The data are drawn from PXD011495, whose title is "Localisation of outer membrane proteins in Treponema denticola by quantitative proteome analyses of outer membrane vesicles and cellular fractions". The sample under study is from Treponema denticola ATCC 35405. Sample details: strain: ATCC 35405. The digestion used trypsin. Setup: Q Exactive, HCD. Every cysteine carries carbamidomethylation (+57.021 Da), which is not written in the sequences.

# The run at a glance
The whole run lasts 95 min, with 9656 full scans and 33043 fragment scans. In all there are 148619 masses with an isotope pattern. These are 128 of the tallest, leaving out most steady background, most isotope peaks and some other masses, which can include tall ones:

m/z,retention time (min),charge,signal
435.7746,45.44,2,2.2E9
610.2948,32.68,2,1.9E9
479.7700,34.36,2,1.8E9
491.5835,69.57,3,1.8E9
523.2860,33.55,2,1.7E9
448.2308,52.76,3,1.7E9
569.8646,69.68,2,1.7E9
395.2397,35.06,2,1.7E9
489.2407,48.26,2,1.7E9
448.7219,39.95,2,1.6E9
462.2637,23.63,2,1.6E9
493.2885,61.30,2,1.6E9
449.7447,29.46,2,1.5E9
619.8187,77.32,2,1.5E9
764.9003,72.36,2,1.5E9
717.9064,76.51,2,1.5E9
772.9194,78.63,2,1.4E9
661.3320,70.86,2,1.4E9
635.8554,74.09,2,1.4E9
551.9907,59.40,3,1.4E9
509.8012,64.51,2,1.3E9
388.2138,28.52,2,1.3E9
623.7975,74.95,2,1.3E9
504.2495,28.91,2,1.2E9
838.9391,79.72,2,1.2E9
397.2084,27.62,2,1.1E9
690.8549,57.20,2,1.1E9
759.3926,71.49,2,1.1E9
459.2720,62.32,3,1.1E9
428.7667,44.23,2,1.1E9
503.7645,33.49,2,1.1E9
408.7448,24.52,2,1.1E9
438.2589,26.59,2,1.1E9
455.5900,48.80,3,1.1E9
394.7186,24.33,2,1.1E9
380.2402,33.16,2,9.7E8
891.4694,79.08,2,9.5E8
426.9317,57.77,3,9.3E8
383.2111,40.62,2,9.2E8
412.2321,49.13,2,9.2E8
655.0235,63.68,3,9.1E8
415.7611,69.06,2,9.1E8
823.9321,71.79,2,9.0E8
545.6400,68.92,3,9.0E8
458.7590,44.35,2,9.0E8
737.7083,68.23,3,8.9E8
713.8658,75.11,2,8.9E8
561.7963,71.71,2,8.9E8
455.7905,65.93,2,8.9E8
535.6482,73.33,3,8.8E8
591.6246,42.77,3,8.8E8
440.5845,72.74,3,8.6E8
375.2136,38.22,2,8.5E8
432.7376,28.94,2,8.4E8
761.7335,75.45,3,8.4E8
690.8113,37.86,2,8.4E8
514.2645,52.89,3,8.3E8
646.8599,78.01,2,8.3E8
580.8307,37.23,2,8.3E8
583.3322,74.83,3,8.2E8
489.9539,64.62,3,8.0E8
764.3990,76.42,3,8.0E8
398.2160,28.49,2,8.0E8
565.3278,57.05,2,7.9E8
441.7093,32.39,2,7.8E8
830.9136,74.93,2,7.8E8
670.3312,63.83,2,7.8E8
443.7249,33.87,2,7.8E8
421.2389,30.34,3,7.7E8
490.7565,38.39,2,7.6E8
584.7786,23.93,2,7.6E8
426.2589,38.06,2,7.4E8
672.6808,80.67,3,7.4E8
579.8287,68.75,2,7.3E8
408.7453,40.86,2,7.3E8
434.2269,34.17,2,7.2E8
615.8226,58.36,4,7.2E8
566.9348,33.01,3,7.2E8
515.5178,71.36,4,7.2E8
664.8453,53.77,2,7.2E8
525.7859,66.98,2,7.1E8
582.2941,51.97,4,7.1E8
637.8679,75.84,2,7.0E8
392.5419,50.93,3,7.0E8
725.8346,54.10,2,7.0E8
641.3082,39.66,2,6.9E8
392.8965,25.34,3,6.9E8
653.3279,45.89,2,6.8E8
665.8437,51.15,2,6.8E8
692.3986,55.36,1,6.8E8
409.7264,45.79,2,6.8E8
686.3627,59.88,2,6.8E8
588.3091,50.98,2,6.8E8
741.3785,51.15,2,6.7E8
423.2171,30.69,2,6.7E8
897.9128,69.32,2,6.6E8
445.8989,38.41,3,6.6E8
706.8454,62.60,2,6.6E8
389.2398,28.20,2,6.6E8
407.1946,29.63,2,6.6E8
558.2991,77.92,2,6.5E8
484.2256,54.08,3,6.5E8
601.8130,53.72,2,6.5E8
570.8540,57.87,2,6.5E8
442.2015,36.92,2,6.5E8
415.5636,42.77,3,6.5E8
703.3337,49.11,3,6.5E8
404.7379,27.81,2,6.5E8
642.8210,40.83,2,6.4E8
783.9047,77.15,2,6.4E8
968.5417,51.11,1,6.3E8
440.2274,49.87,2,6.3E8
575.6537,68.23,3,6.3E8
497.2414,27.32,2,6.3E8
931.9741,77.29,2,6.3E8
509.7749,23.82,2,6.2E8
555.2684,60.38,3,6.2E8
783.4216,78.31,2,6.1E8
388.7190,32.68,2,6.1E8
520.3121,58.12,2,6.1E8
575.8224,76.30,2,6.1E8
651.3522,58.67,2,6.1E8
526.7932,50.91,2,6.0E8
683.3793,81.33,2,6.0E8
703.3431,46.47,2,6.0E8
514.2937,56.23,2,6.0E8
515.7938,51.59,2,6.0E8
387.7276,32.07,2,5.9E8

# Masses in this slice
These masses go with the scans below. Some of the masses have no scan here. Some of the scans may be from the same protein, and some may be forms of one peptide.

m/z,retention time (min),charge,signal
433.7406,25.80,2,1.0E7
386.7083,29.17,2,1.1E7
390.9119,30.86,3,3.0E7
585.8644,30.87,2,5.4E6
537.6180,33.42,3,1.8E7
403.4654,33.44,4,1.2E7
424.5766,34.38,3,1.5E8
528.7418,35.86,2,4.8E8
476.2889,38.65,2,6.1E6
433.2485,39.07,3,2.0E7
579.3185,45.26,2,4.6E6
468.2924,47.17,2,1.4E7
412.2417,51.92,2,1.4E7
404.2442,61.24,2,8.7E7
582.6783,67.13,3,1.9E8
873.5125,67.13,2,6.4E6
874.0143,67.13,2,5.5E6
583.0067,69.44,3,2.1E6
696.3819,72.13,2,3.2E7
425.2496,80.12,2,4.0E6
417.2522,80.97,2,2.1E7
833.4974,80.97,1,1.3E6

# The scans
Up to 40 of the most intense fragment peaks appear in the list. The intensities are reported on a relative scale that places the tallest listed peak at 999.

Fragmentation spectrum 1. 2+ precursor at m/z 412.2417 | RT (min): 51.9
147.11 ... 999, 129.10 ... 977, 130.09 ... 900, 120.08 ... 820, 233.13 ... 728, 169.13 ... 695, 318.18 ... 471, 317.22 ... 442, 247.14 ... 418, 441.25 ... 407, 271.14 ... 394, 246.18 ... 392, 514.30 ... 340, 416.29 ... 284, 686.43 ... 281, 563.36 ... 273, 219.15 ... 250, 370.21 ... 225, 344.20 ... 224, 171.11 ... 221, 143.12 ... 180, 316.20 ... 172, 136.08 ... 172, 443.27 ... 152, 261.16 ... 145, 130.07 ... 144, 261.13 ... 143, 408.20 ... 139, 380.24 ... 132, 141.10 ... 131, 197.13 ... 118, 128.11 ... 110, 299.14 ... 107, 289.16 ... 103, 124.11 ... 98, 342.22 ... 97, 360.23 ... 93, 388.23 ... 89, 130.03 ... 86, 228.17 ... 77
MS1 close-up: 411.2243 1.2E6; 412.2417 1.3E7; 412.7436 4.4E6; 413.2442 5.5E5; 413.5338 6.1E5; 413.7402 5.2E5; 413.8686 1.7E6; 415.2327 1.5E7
Peaks accounted for:
* 147.11 = y1
* 246.18 = y2
* 317.22 = y3
* 416.29 = y4
* 563.36 = y5
* 261.13 = b2
* 408.20 = b3
* 129.10 = y1-H2O
* 130.09 = y1-NH3
* 228.17 = y2-H2O
* 197.13 = b2-CH4SO
* 344.20 = b3-CH4SO
* 443.27 = b4-CH4SO
* 514.30 = b5-CH4SO
* 233.13 = a2
* 380.24 = prec-CH4SO^2
* 143.12 = internal VA-CO
* 171.11 = internal VA
* 219.15 = internal FV-CO
* 247.14 = internal FV
* 261.16 = internal LF
* 318.18 = internal FVA
* 360.23 = internal LFV
* 120.08 = imm F
Top hit: M(ox)LFVAVK, 99%
Source protein: peptidylprolyl isomerase (TDE_1658, Q73M52)

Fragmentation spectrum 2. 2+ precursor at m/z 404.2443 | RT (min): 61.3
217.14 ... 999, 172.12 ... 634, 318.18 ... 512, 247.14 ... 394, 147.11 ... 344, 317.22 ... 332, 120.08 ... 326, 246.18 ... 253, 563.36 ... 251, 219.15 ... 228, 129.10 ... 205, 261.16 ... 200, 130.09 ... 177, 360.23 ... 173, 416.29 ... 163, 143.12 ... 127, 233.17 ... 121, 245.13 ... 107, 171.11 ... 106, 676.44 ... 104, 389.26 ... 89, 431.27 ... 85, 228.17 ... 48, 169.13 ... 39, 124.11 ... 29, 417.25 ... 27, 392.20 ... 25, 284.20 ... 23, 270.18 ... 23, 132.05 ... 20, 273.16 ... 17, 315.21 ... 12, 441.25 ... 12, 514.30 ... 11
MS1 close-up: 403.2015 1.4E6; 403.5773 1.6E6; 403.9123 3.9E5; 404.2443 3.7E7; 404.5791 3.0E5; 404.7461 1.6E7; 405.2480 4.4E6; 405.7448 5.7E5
Against scan 1, the neutral mass is about 15.99 Da lighter. The peaks in common include that scan's y1, y2, y3, y4 and y5. Shifted by that mass: scan 1's b2 to 245.13, b3 to 392.20.
Peaks accounted for:
* 147.11 = y1
* 246.18 = y2
* 317.22 = y3
* 416.29 = y4
* 563.36 = y5
* 676.44 = y6
* 245.13 = b2
* 392.20 = b3
* 129.10 = y1-H2O
* 130.09 = y1-NH3
* 228.17 = y2-H2O
* 217.14 = a2
* 143.12 = internal VA-CO
* 171.11 = internal VA
* 219.15 = internal FV-CO
* 233.17 = internal LF-CO
* 247.14 = internal FV
* 261.16 = internal LF
* 270.18 = internal VAV
* 318.18 = internal FVA
* 360.23 = internal LFV
* 417.25 = internal FVAV
* 431.27 = internal LFVA
* 120.08 = imm F
Top hit: MLFVAVK, 99%
Source protein: peptidylprolyl isomerase (TDE_1658, Q73M52)

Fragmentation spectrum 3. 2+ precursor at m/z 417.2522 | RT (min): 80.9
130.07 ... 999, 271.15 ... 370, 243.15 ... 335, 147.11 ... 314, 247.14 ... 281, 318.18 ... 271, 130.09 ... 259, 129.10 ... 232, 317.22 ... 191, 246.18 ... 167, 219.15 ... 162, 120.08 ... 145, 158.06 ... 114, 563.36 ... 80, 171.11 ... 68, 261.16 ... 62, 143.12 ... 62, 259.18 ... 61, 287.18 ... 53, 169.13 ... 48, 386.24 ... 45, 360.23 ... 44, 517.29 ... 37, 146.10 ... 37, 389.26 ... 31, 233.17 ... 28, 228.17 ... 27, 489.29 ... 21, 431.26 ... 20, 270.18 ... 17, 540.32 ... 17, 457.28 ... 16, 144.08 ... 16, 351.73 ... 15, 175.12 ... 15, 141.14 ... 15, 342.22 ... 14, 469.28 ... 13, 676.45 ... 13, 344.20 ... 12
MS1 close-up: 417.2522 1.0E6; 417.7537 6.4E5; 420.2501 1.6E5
Against scan 2, this peptide measures about 26.02 Da heavier. The peaks in common include that scan's y1, y2, y3 and y5. Shifted by that mass: that scan's b2 to 271.15.
Peaks accounted for:
* 147.11 = y1
* 246.18 = y2
* 317.22 = y3
* 563.36 = y5
* 158.06 = b1
* 271.15 = b2
* 517.29 = b4
* 129.10 = y1-H2O
* 130.09 = y1-NH3
* 228.17 = y2-H2O
* 130.07 = a1
* 243.15 = a2
* 489.29 = a4
* 143.12 = internal VA-CO
* 171.11 = internal VA
* 219.15 = internal FV-CO
* 233.17 = internal LF-CO
* 247.14 = internal FV
* 261.16 = internal LF
* 270.18 = internal VAV
* 318.18 = internal FVA
* 360.23 = internal LFV
* 431.26 = internal LFVA
* 120.08 = imm F
Top hit: (+26)-MLFVAVK, 85%
Source protein: peptidylprolyl isomerase (TDE_1658, Q73M52)

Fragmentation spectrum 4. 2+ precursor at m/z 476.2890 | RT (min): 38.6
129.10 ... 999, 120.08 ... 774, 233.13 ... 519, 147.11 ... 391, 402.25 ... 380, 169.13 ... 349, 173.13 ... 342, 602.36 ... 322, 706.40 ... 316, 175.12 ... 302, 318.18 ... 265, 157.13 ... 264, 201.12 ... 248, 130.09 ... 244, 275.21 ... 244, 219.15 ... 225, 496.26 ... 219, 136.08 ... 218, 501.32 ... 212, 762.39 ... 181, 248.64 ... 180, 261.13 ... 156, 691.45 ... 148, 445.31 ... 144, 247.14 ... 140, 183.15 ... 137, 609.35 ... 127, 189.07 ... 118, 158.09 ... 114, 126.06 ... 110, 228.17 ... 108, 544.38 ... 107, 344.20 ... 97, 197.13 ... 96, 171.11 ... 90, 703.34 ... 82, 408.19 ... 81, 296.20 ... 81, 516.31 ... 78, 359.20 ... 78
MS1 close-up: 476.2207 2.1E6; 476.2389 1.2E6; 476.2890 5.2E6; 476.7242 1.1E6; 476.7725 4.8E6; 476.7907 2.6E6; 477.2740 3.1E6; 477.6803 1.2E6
Against scan 1, the neutral mass is about 128.09 Da heavier. Recurring here: that scan's b2, b3 and y1. Moved by the same mass: scan 1's y3 to 445.31 (y4 here), y4 to 544.38 (y5 here), y5 to 691.45 (y6 here).
Peaks accounted for:
* 147.11 = y1
* 275.21 = y2
* 445.31 = y4
* 544.38 = y5
* 691.45 = y6
* 261.13 = b2
* 408.19 = b3
* 129.10 = y1-H2O
* 130.09 = y1-NH3
* 197.13 = b2-CH4SO
* 344.20 = b3-CH4SO
* 233.13 = a2
* 318.18 = internal FVA
* 120.08 = imm F
Top hit: M(ox)LFVAVKK, 99%
Source protein: peptidylprolyl isomerase (TDE_1658, Q73M52)

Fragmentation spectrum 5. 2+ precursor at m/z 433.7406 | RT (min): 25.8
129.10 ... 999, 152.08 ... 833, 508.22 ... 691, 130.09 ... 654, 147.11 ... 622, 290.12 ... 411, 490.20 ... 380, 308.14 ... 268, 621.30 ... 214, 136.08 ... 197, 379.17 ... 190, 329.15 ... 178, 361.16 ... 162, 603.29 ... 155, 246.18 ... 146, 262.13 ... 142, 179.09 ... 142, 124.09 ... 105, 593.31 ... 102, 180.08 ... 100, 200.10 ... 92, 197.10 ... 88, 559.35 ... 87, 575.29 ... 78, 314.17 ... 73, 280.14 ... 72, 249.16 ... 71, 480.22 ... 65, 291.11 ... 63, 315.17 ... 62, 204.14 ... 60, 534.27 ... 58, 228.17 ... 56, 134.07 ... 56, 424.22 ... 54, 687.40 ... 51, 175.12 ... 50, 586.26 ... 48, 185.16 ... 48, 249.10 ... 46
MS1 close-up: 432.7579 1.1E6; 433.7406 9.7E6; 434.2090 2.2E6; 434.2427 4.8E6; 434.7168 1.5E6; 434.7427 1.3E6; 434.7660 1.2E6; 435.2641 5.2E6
Peaks accounted for:
* 147.11 = y1
* 246.18 = y2
* 559.35 = y5
* 687.40 = y6
* 180.08 = b1
* 308.14 = b2
* 379.17 = b3
* 508.22 = b4
* 621.30 = b5
* 129.10 = y1-H2O
* 130.09 = y1-NH3
* 228.17 = y2-H2O
* 290.12 = b2-H2O
* 291.11 = b2-NH3
* 361.16 = b3-H2O
* 490.20 = b4-H2O
* 603.29 = b5-H2O
* 152.08 = a1
* 280.14 = a2
* 480.22 = a4
* 593.31 = a5
* 200.10 = internal QA
* 314.17 = internal AEI
* 329.15 = internal QAE
Top hit: (ac)-HQAEIVK, 90%
Source protein: peptidylprolyl isomerase (TDE_1658, Q73M52)

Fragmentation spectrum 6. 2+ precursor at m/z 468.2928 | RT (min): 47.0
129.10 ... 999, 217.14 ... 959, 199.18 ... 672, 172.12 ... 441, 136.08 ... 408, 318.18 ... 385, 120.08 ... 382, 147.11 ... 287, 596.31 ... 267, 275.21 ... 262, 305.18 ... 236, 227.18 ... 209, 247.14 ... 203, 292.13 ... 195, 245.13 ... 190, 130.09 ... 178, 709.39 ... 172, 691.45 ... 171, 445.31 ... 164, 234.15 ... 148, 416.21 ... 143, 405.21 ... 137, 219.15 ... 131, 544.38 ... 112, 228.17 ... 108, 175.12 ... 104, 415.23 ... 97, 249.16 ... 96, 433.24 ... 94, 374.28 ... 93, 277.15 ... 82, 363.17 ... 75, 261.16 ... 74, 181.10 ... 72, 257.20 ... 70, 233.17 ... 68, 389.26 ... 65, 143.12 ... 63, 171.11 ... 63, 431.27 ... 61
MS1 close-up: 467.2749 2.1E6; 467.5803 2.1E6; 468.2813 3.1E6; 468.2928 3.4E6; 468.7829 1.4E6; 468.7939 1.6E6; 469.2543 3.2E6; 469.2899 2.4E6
Compared with scan 4, this peptide measures about 15.99 Da lighter. Recurring here: that scan's y1, y2, y4, y5 and y6. Shifted by that mass: that scan's b2 to 245.13.
Peaks accounted for:
* 147.11 = y1
* 275.21 = y2
* 374.28 = y3
* 445.31 = y4
* 544.38 = y5
* 691.45 = y6
* 245.13 = b2
* 129.10 = y1-H2O
* 130.09 = y1-NH3
* 257.20 = y2-H2O
* 217.14 = a2
* 318.18 = internal FVA
* 431.27 = internal LFVA
* 120.08 = imm F
Top hit: MLFVAVKK, 99%
Source protein: peptidylprolyl isomerase (TDE_1658, Q73M52)
Probable second peptide in the scan: LLIYQASK [z=2] - b2 227.18, y2 234.15, y3 305.18, y4 433.24, y5 596.31, y6 709.39

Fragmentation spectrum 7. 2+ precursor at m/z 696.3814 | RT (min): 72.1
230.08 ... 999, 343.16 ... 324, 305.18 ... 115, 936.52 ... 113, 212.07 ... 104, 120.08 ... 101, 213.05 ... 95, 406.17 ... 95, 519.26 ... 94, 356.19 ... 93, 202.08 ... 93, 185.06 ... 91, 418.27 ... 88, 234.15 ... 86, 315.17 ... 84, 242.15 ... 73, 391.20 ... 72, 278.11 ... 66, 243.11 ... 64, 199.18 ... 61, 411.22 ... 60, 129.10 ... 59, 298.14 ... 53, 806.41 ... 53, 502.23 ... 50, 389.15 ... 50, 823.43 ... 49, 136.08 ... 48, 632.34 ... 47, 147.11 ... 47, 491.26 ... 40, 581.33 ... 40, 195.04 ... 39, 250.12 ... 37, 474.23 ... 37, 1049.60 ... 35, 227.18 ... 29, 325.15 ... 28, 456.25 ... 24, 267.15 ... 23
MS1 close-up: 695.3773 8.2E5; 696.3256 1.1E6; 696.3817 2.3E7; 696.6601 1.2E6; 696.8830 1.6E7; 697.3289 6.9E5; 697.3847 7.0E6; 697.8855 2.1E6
Peaks accounted for:
* 147.11 = y1
* 234.15 = y2
* 305.18 = y3
* 418.27 = y4
* 581.33 = y5
* 823.43 = y7
* 936.52 = y8
* 1049.60 = y9
* 230.08 = b2
* 343.16 = b3
* 456.25 = b4
* 129.10 = y1-H2O
* 806.41 = y7-NH3
* 212.07 = b2-H2O
* 213.05 = b2-NH3
* 325.15 = b3-H2O
* 202.08 = a2
* 315.17 = a3
* 199.18 = internal LI-CO
* 227.18 = internal LI
* 242.15 = internal IQ
* 243.11 = internal QN
* 250.12 = internal NY-CO
* 278.11 = internal NY
* 356.19 = internal IQN
* 391.20 = internal NYI
* 406.17 = internal QNY
* 519.26 = internal IQNY
* 136.08 = imm Y
Top hit: DNLIIQNYIASK, 99%
Source protein: peptidylprolyl isomerase (TDE_1658, Q73M52)

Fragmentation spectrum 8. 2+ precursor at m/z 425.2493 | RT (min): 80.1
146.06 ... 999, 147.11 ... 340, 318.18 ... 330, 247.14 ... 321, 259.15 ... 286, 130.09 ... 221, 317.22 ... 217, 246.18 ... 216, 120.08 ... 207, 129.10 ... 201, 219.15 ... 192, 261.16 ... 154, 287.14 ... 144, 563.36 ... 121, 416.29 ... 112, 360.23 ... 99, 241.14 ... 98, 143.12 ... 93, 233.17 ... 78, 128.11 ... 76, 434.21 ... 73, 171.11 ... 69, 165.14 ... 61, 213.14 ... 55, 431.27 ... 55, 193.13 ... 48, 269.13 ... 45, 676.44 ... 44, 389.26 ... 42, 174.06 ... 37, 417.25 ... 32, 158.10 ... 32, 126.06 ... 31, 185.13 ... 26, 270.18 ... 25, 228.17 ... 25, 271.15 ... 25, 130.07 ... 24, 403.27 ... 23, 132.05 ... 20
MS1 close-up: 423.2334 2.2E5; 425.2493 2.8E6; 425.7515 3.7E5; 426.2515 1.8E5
Compared with scan 2, this peptide measures about 42.01 Da heavier. Shared peaks include scan 2's y1, y2, y3, y4, y5 and y6. Moved by the same mass: that scan's b2 to 287.14, b3 to 434.21.
Peaks accounted for:
* 147.11 = y1
* 246.18 = y2
* 317.22 = y3
* 416.29 = y4
* 563.36 = y5
* 676.44 = y6
* 174.06 = b1
* 287.14 = b2
* 434.21 = b3
* 129.10 = y1-H2O
* 130.09 = y1-NH3
* 228.17 = y2-H2O
* 269.13 = b2-H2O
* 146.06 = a1
* 259.15 = a2
* 143.12 = internal VA-CO
* 171.11 = internal VA
* 219.15 = internal FV-CO
* 233.17 = internal LF-CO
* 247.14 = internal FV
* 261.16 = internal LF
* 270.18 = internal VAV
* 318.18 = internal FVA
* 360.23 = internal LFV
* 417.25 = internal FVAV
* 431.27 = internal LFVA
* 120.08 = imm F
Top hit: (ac)-MLFVAVK, 85%
Source protein: peptidylprolyl isomerase (TDE_1658, Q73M52)

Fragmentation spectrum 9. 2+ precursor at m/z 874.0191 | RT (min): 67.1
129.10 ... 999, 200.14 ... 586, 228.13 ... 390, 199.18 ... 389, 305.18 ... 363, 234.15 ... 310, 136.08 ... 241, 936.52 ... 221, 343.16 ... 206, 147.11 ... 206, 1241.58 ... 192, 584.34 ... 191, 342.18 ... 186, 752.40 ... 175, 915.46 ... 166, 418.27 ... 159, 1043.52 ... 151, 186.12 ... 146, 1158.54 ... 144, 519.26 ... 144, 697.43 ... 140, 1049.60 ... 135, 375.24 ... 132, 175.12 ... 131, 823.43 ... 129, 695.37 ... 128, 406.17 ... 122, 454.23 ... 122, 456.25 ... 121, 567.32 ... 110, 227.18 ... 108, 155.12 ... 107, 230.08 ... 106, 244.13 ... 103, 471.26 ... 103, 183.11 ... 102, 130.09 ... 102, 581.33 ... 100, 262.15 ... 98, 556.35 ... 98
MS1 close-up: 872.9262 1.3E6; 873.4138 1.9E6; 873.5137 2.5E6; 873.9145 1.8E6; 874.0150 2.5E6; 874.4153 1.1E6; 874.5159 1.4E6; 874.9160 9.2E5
Peaks accounted for:
* 147.11 = y1
* 234.15 = y2
* 305.18 = y3
* 418.27 = y4
* 581.33 = y5
* 695.37 = y6
* 823.43 = y7
* 936.52 = y8
* 1049.60 = y9
* 227.18 = b2
* 584.34 = b5
* 697.43 = b6
* 129.10 = y1-H2O
* 130.09 = y1-NH3
* 567.32 = b5-NH3
* 199.18 = a2
* 556.35 = a5
* 343.16 = internal DNL
* 406.17 = internal QNY
* 456.25 = internal DNLI
* 471.26 = internal IKDN
* 519.26 = internal IQNY
* 136.08 = imm Y
Top hit: IIKDNLIIQNYIASK picked at isotope +1, 90%
Source protein: peptidylprolyl isomerase (TDE_1658, Q73M52)

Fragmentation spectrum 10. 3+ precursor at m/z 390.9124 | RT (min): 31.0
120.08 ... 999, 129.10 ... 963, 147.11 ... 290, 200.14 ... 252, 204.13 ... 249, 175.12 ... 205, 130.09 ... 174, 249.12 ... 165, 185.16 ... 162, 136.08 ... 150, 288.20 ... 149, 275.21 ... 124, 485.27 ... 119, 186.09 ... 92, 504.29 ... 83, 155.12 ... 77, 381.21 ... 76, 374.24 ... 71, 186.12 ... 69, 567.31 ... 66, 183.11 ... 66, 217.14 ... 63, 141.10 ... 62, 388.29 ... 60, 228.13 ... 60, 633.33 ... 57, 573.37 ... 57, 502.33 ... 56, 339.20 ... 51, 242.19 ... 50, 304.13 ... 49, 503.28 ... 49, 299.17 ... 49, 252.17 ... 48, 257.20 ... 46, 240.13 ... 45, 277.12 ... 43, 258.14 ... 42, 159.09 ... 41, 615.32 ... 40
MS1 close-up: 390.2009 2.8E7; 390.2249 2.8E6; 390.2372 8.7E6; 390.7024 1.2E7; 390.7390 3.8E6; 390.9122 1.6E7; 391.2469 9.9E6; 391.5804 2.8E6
Peaks accounted for:
* 147.11 = y1
* 275.21 = y2
* 388.29 = y3
* 502.33 = y4
* 573.37 = y5
* 228.13 = b2
* 485.27 = b4
* 129.10 = y1-H2O
* 130.09 = y1-NH3
* 257.20 = y2-H2O
* 339.20 = b3-NH3
* 200.14 = a2
* 299.17 = internal IAN
Top hit: NIKEIANIKK, 99%
Source protein: peptidylprolyl isomerase (TDE_1658, Q73M52)

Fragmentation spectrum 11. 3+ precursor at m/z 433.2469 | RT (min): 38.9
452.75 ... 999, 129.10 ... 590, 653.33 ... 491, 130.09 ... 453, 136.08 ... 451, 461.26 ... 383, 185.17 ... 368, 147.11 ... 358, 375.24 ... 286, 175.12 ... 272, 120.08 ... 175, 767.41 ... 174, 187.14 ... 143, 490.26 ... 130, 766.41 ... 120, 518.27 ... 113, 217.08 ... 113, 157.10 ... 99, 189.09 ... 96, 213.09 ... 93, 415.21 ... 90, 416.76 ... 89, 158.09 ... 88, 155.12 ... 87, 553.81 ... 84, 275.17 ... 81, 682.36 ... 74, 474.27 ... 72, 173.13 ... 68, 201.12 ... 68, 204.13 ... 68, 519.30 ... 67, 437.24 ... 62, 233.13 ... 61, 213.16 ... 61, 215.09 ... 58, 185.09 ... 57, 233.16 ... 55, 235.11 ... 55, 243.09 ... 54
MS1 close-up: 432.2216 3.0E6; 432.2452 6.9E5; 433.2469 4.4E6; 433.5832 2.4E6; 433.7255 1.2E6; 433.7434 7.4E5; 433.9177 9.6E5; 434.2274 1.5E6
Peaks accounted for: none
Top hit: no peptide assigned

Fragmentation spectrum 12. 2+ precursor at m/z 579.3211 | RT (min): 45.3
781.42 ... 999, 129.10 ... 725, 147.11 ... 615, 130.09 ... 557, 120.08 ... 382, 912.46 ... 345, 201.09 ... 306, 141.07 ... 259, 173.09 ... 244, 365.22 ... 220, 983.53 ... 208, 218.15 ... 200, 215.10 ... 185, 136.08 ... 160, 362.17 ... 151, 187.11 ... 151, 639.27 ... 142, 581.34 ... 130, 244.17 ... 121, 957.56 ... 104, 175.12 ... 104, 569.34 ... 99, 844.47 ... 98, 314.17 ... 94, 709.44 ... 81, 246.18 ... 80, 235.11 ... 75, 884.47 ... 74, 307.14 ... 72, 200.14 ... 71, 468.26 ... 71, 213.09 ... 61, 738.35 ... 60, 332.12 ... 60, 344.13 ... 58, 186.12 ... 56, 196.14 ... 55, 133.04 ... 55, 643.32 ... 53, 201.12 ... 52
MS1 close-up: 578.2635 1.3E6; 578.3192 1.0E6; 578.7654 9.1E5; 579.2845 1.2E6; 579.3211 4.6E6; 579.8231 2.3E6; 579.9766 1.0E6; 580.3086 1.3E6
Peaks accounted for:
* 147.11 = y1
* 246.18 = y2
* 844.47 = y7
* 957.56 = y8
* 201.09 = b2
* 314.17 = b3
* 569.34 = b5
* 781.42 = b7
* 912.46 = b8
* 129.10 = y1-H2O
* 130.09 = y1-NH3
* 173.09 = a2
* 884.47 = a8
* 213.09 = internal PD
* 344.13 = internal PDM
* 468.26 = internal VRPD
Top hit: GE(me)LVRPDMVK, 90%
Source protein: peptidylprolyl isomerase (TDE_1658, Q73M52)

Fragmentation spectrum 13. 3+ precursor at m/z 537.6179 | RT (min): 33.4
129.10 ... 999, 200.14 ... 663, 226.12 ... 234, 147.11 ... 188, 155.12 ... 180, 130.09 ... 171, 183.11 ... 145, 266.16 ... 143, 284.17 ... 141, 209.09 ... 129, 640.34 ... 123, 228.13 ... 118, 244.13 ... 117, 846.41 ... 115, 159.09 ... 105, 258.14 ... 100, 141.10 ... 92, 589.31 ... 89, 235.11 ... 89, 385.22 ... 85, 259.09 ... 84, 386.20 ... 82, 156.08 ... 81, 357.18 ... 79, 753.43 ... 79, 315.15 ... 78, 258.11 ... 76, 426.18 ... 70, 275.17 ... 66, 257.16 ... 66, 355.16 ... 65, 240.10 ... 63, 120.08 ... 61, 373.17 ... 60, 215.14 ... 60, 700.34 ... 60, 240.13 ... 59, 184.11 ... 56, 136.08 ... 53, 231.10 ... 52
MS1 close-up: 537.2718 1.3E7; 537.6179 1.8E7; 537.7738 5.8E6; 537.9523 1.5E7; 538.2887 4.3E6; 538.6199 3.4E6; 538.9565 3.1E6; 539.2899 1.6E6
Peaks accounted for:
* 147.11 = y1
* 284.17 = y2
* 640.34 = y5
* 753.43 = y6
* 244.13 = b2
* 373.17 = b3
* 129.10 = y1-H2O
* 130.09 = y1-NH3
* 266.16 = y2-H2O
* 226.12 = b2-H2O
* 355.16 = b3-H2O
* 357.18 = internal INE
Top hit: DKEEIDKINELHK, 99%
Source protein: peptidylprolyl isomerase (TDE_1658, Q73M52)

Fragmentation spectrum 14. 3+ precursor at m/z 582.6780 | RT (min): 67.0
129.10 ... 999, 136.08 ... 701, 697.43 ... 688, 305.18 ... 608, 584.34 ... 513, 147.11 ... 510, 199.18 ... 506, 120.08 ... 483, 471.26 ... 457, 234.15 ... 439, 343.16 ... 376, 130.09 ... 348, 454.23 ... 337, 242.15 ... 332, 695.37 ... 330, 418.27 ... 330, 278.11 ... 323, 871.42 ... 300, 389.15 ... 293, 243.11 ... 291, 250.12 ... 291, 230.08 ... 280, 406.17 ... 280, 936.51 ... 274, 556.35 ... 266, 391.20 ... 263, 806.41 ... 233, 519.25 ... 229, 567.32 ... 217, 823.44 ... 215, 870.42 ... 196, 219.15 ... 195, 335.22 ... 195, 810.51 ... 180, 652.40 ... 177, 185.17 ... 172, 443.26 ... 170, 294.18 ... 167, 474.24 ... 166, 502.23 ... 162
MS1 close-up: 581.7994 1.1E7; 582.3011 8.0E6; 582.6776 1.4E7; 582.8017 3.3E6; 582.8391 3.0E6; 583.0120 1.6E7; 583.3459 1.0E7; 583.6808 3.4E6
Against scan 7, the neutral mass is about 354.26 Da heavier. Recurring here: scan 7's y1, y2, y3, y4, y7 and y8. Shifted by that mass: that scan's b2 to 584.34 (b5 here), b3 to 697.43 (b6 here), b4 to 810.51 (b7 here).
Peaks accounted for:
* 147.11 = y1
* 234.15 = y2
* 305.18 = y3
* 418.27 = y4
* 695.37 = y6
* 823.44 = y7
* 936.51 = y8
* 584.34 = b5
* 697.43 = b6
* 810.51 = b7
* 129.10 = y1-H2O
* 130.09 = y1-NH3
* 806.41 = y7-NH3
* 567.32 = b5-NH3
* 199.18 = a2
* 556.35 = a5
* 230.08 = internal DN
* 242.15 = internal IQ
* 243.11 = internal QN
* 250.12 = internal NY-CO
* 278.11 = internal NY
* 343.16 = internal DNL
* 391.20 = internal NYI
* 406.17 = internal QNY
* 471.26 = internal IKDN
* 519.25 = internal IQNY
* 136.08 = imm Y
Top hit: IIKDNLIIQNYIASK, 99%
Source protein: peptidylprolyl isomerase (TDE_1658, Q73M52)

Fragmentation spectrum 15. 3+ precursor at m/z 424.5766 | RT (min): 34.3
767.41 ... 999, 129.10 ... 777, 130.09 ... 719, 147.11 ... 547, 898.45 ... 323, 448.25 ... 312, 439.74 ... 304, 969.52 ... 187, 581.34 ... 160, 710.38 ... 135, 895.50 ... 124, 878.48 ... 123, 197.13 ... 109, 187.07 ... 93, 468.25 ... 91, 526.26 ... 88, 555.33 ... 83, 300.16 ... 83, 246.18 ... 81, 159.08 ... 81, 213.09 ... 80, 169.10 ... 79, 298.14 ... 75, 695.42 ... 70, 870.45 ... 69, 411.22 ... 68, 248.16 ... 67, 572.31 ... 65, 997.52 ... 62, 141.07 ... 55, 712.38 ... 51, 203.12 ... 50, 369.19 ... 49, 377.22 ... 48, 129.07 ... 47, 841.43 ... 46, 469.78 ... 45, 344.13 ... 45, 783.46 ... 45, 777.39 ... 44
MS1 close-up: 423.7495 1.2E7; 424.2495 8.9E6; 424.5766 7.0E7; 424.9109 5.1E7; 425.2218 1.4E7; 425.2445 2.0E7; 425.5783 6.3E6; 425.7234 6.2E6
Peaks accounted for: none
Top hit: unidentified

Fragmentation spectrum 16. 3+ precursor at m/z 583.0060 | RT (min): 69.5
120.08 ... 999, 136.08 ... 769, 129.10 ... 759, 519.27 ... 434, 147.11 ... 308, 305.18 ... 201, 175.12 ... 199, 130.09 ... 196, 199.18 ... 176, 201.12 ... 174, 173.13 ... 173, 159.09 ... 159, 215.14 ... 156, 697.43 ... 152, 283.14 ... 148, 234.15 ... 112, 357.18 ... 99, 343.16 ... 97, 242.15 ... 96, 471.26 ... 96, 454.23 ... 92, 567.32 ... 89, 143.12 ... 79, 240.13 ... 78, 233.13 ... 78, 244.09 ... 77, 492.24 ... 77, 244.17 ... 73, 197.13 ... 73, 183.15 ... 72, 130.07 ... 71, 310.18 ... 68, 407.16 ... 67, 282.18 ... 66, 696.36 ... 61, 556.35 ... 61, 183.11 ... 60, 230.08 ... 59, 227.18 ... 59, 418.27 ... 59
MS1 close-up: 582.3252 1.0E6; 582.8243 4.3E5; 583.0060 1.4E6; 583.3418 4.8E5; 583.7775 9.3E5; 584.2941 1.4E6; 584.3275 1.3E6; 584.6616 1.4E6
Compared with scan 14, this peptide measures about 0.98 Da heavier. The peaks in common include scan 14's b6, y1, y2, y3 and y4. Moved by the same mass: scan 14's y6 to 696.36.
Peaks accounted for:
* 147.11 = y1
* 234.15 = y2
* 305.18 = y3
* 418.27 = y4
* 696.36 = y6
* 227.18 = b2
* 697.43 = b6
* 129.10 = y1-H2O
* 130.09 = y1-NH3
* 201.12 = y4-NH3^2
* 567.32 = b5-NH3
* 199.18 = a2
* 343.16 = internal DNL
* 357.18 = internal IQN(deam)
* 407.16 = internal QN(deam)Y
* 471.26 = internal IKDN
* 136.08 = imm Y
Top hit: IIKDNLIIQN(deam)YIASK, 95%
Source protein: peptidylprolyl isomerase (TDE_1658, Q73M52)

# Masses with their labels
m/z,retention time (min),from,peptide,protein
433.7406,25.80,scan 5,(ac)-HQAEIVK,peptidylprolyl isomerase (Q73M52)
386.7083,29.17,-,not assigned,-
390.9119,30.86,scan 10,NIKEIANIKK,peptidylprolyl isomerase (Q73M52)
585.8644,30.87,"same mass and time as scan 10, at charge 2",NIKEIANIKK,peptidylprolyl isomerase (Q73M52)
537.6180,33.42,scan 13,DKEEIDKINELHK,peptidylprolyl isomerase (Q73M52)
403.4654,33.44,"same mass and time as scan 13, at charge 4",DKEEIDKINELHK,peptidylprolyl isomerase (Q73M52)
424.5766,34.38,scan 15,not assigned,-
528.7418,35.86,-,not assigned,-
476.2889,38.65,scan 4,M(ox)LFVAVKK,peptidylprolyl isomerase (Q73M52)
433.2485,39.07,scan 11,not assigned,-
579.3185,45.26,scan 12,GE(me)LVRPDMVK,peptidylprolyl isomerase (Q73M52)
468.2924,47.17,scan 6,MLFVAVKK,peptidylprolyl isomerase (Q73M52)
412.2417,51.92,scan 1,M(ox)LFVAVK,peptidylprolyl isomerase (Q73M52)
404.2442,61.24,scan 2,MLFVAVK,peptidylprolyl isomerase (Q73M52)
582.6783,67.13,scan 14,IIKDNLIIQNYIASK,peptidylprolyl isomerase (Q73M52)
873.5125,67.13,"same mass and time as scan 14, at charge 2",IIKDNLIIQNYIASK,peptidylprolyl isomerase (Q73M52)
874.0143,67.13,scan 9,IIKDNLIIQNYIASK picked at isotope +1,peptidylprolyl isomerase (Q73M52)
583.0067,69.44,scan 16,IIKDNLIIQN(deam)YIASK,peptidylprolyl isomerase (Q73M52)
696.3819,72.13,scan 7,DNLIIQNYIASK,peptidylprolyl isomerase (Q73M52)
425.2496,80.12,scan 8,(ac)-MLFVAVK,peptidylprolyl isomerase (Q73M52)
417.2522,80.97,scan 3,(+26)-MLFVAVK,peptidylprolyl isomerase (Q73M52)
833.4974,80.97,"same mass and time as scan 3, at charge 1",(+26)-MLFVAVK,peptidylprolyl isomerase (Q73M52)

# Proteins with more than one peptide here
- Scans 1, 2, 3, 4, 5, 6, 7, 8, 9, 10, 12, 13, 14 and 16: 8 peptides of peptidylprolyl isomerase (TDE_1658, Q73M52). These scans cover residues 143-164, 182-199, 203-215 and 220-229 of its 358 residues.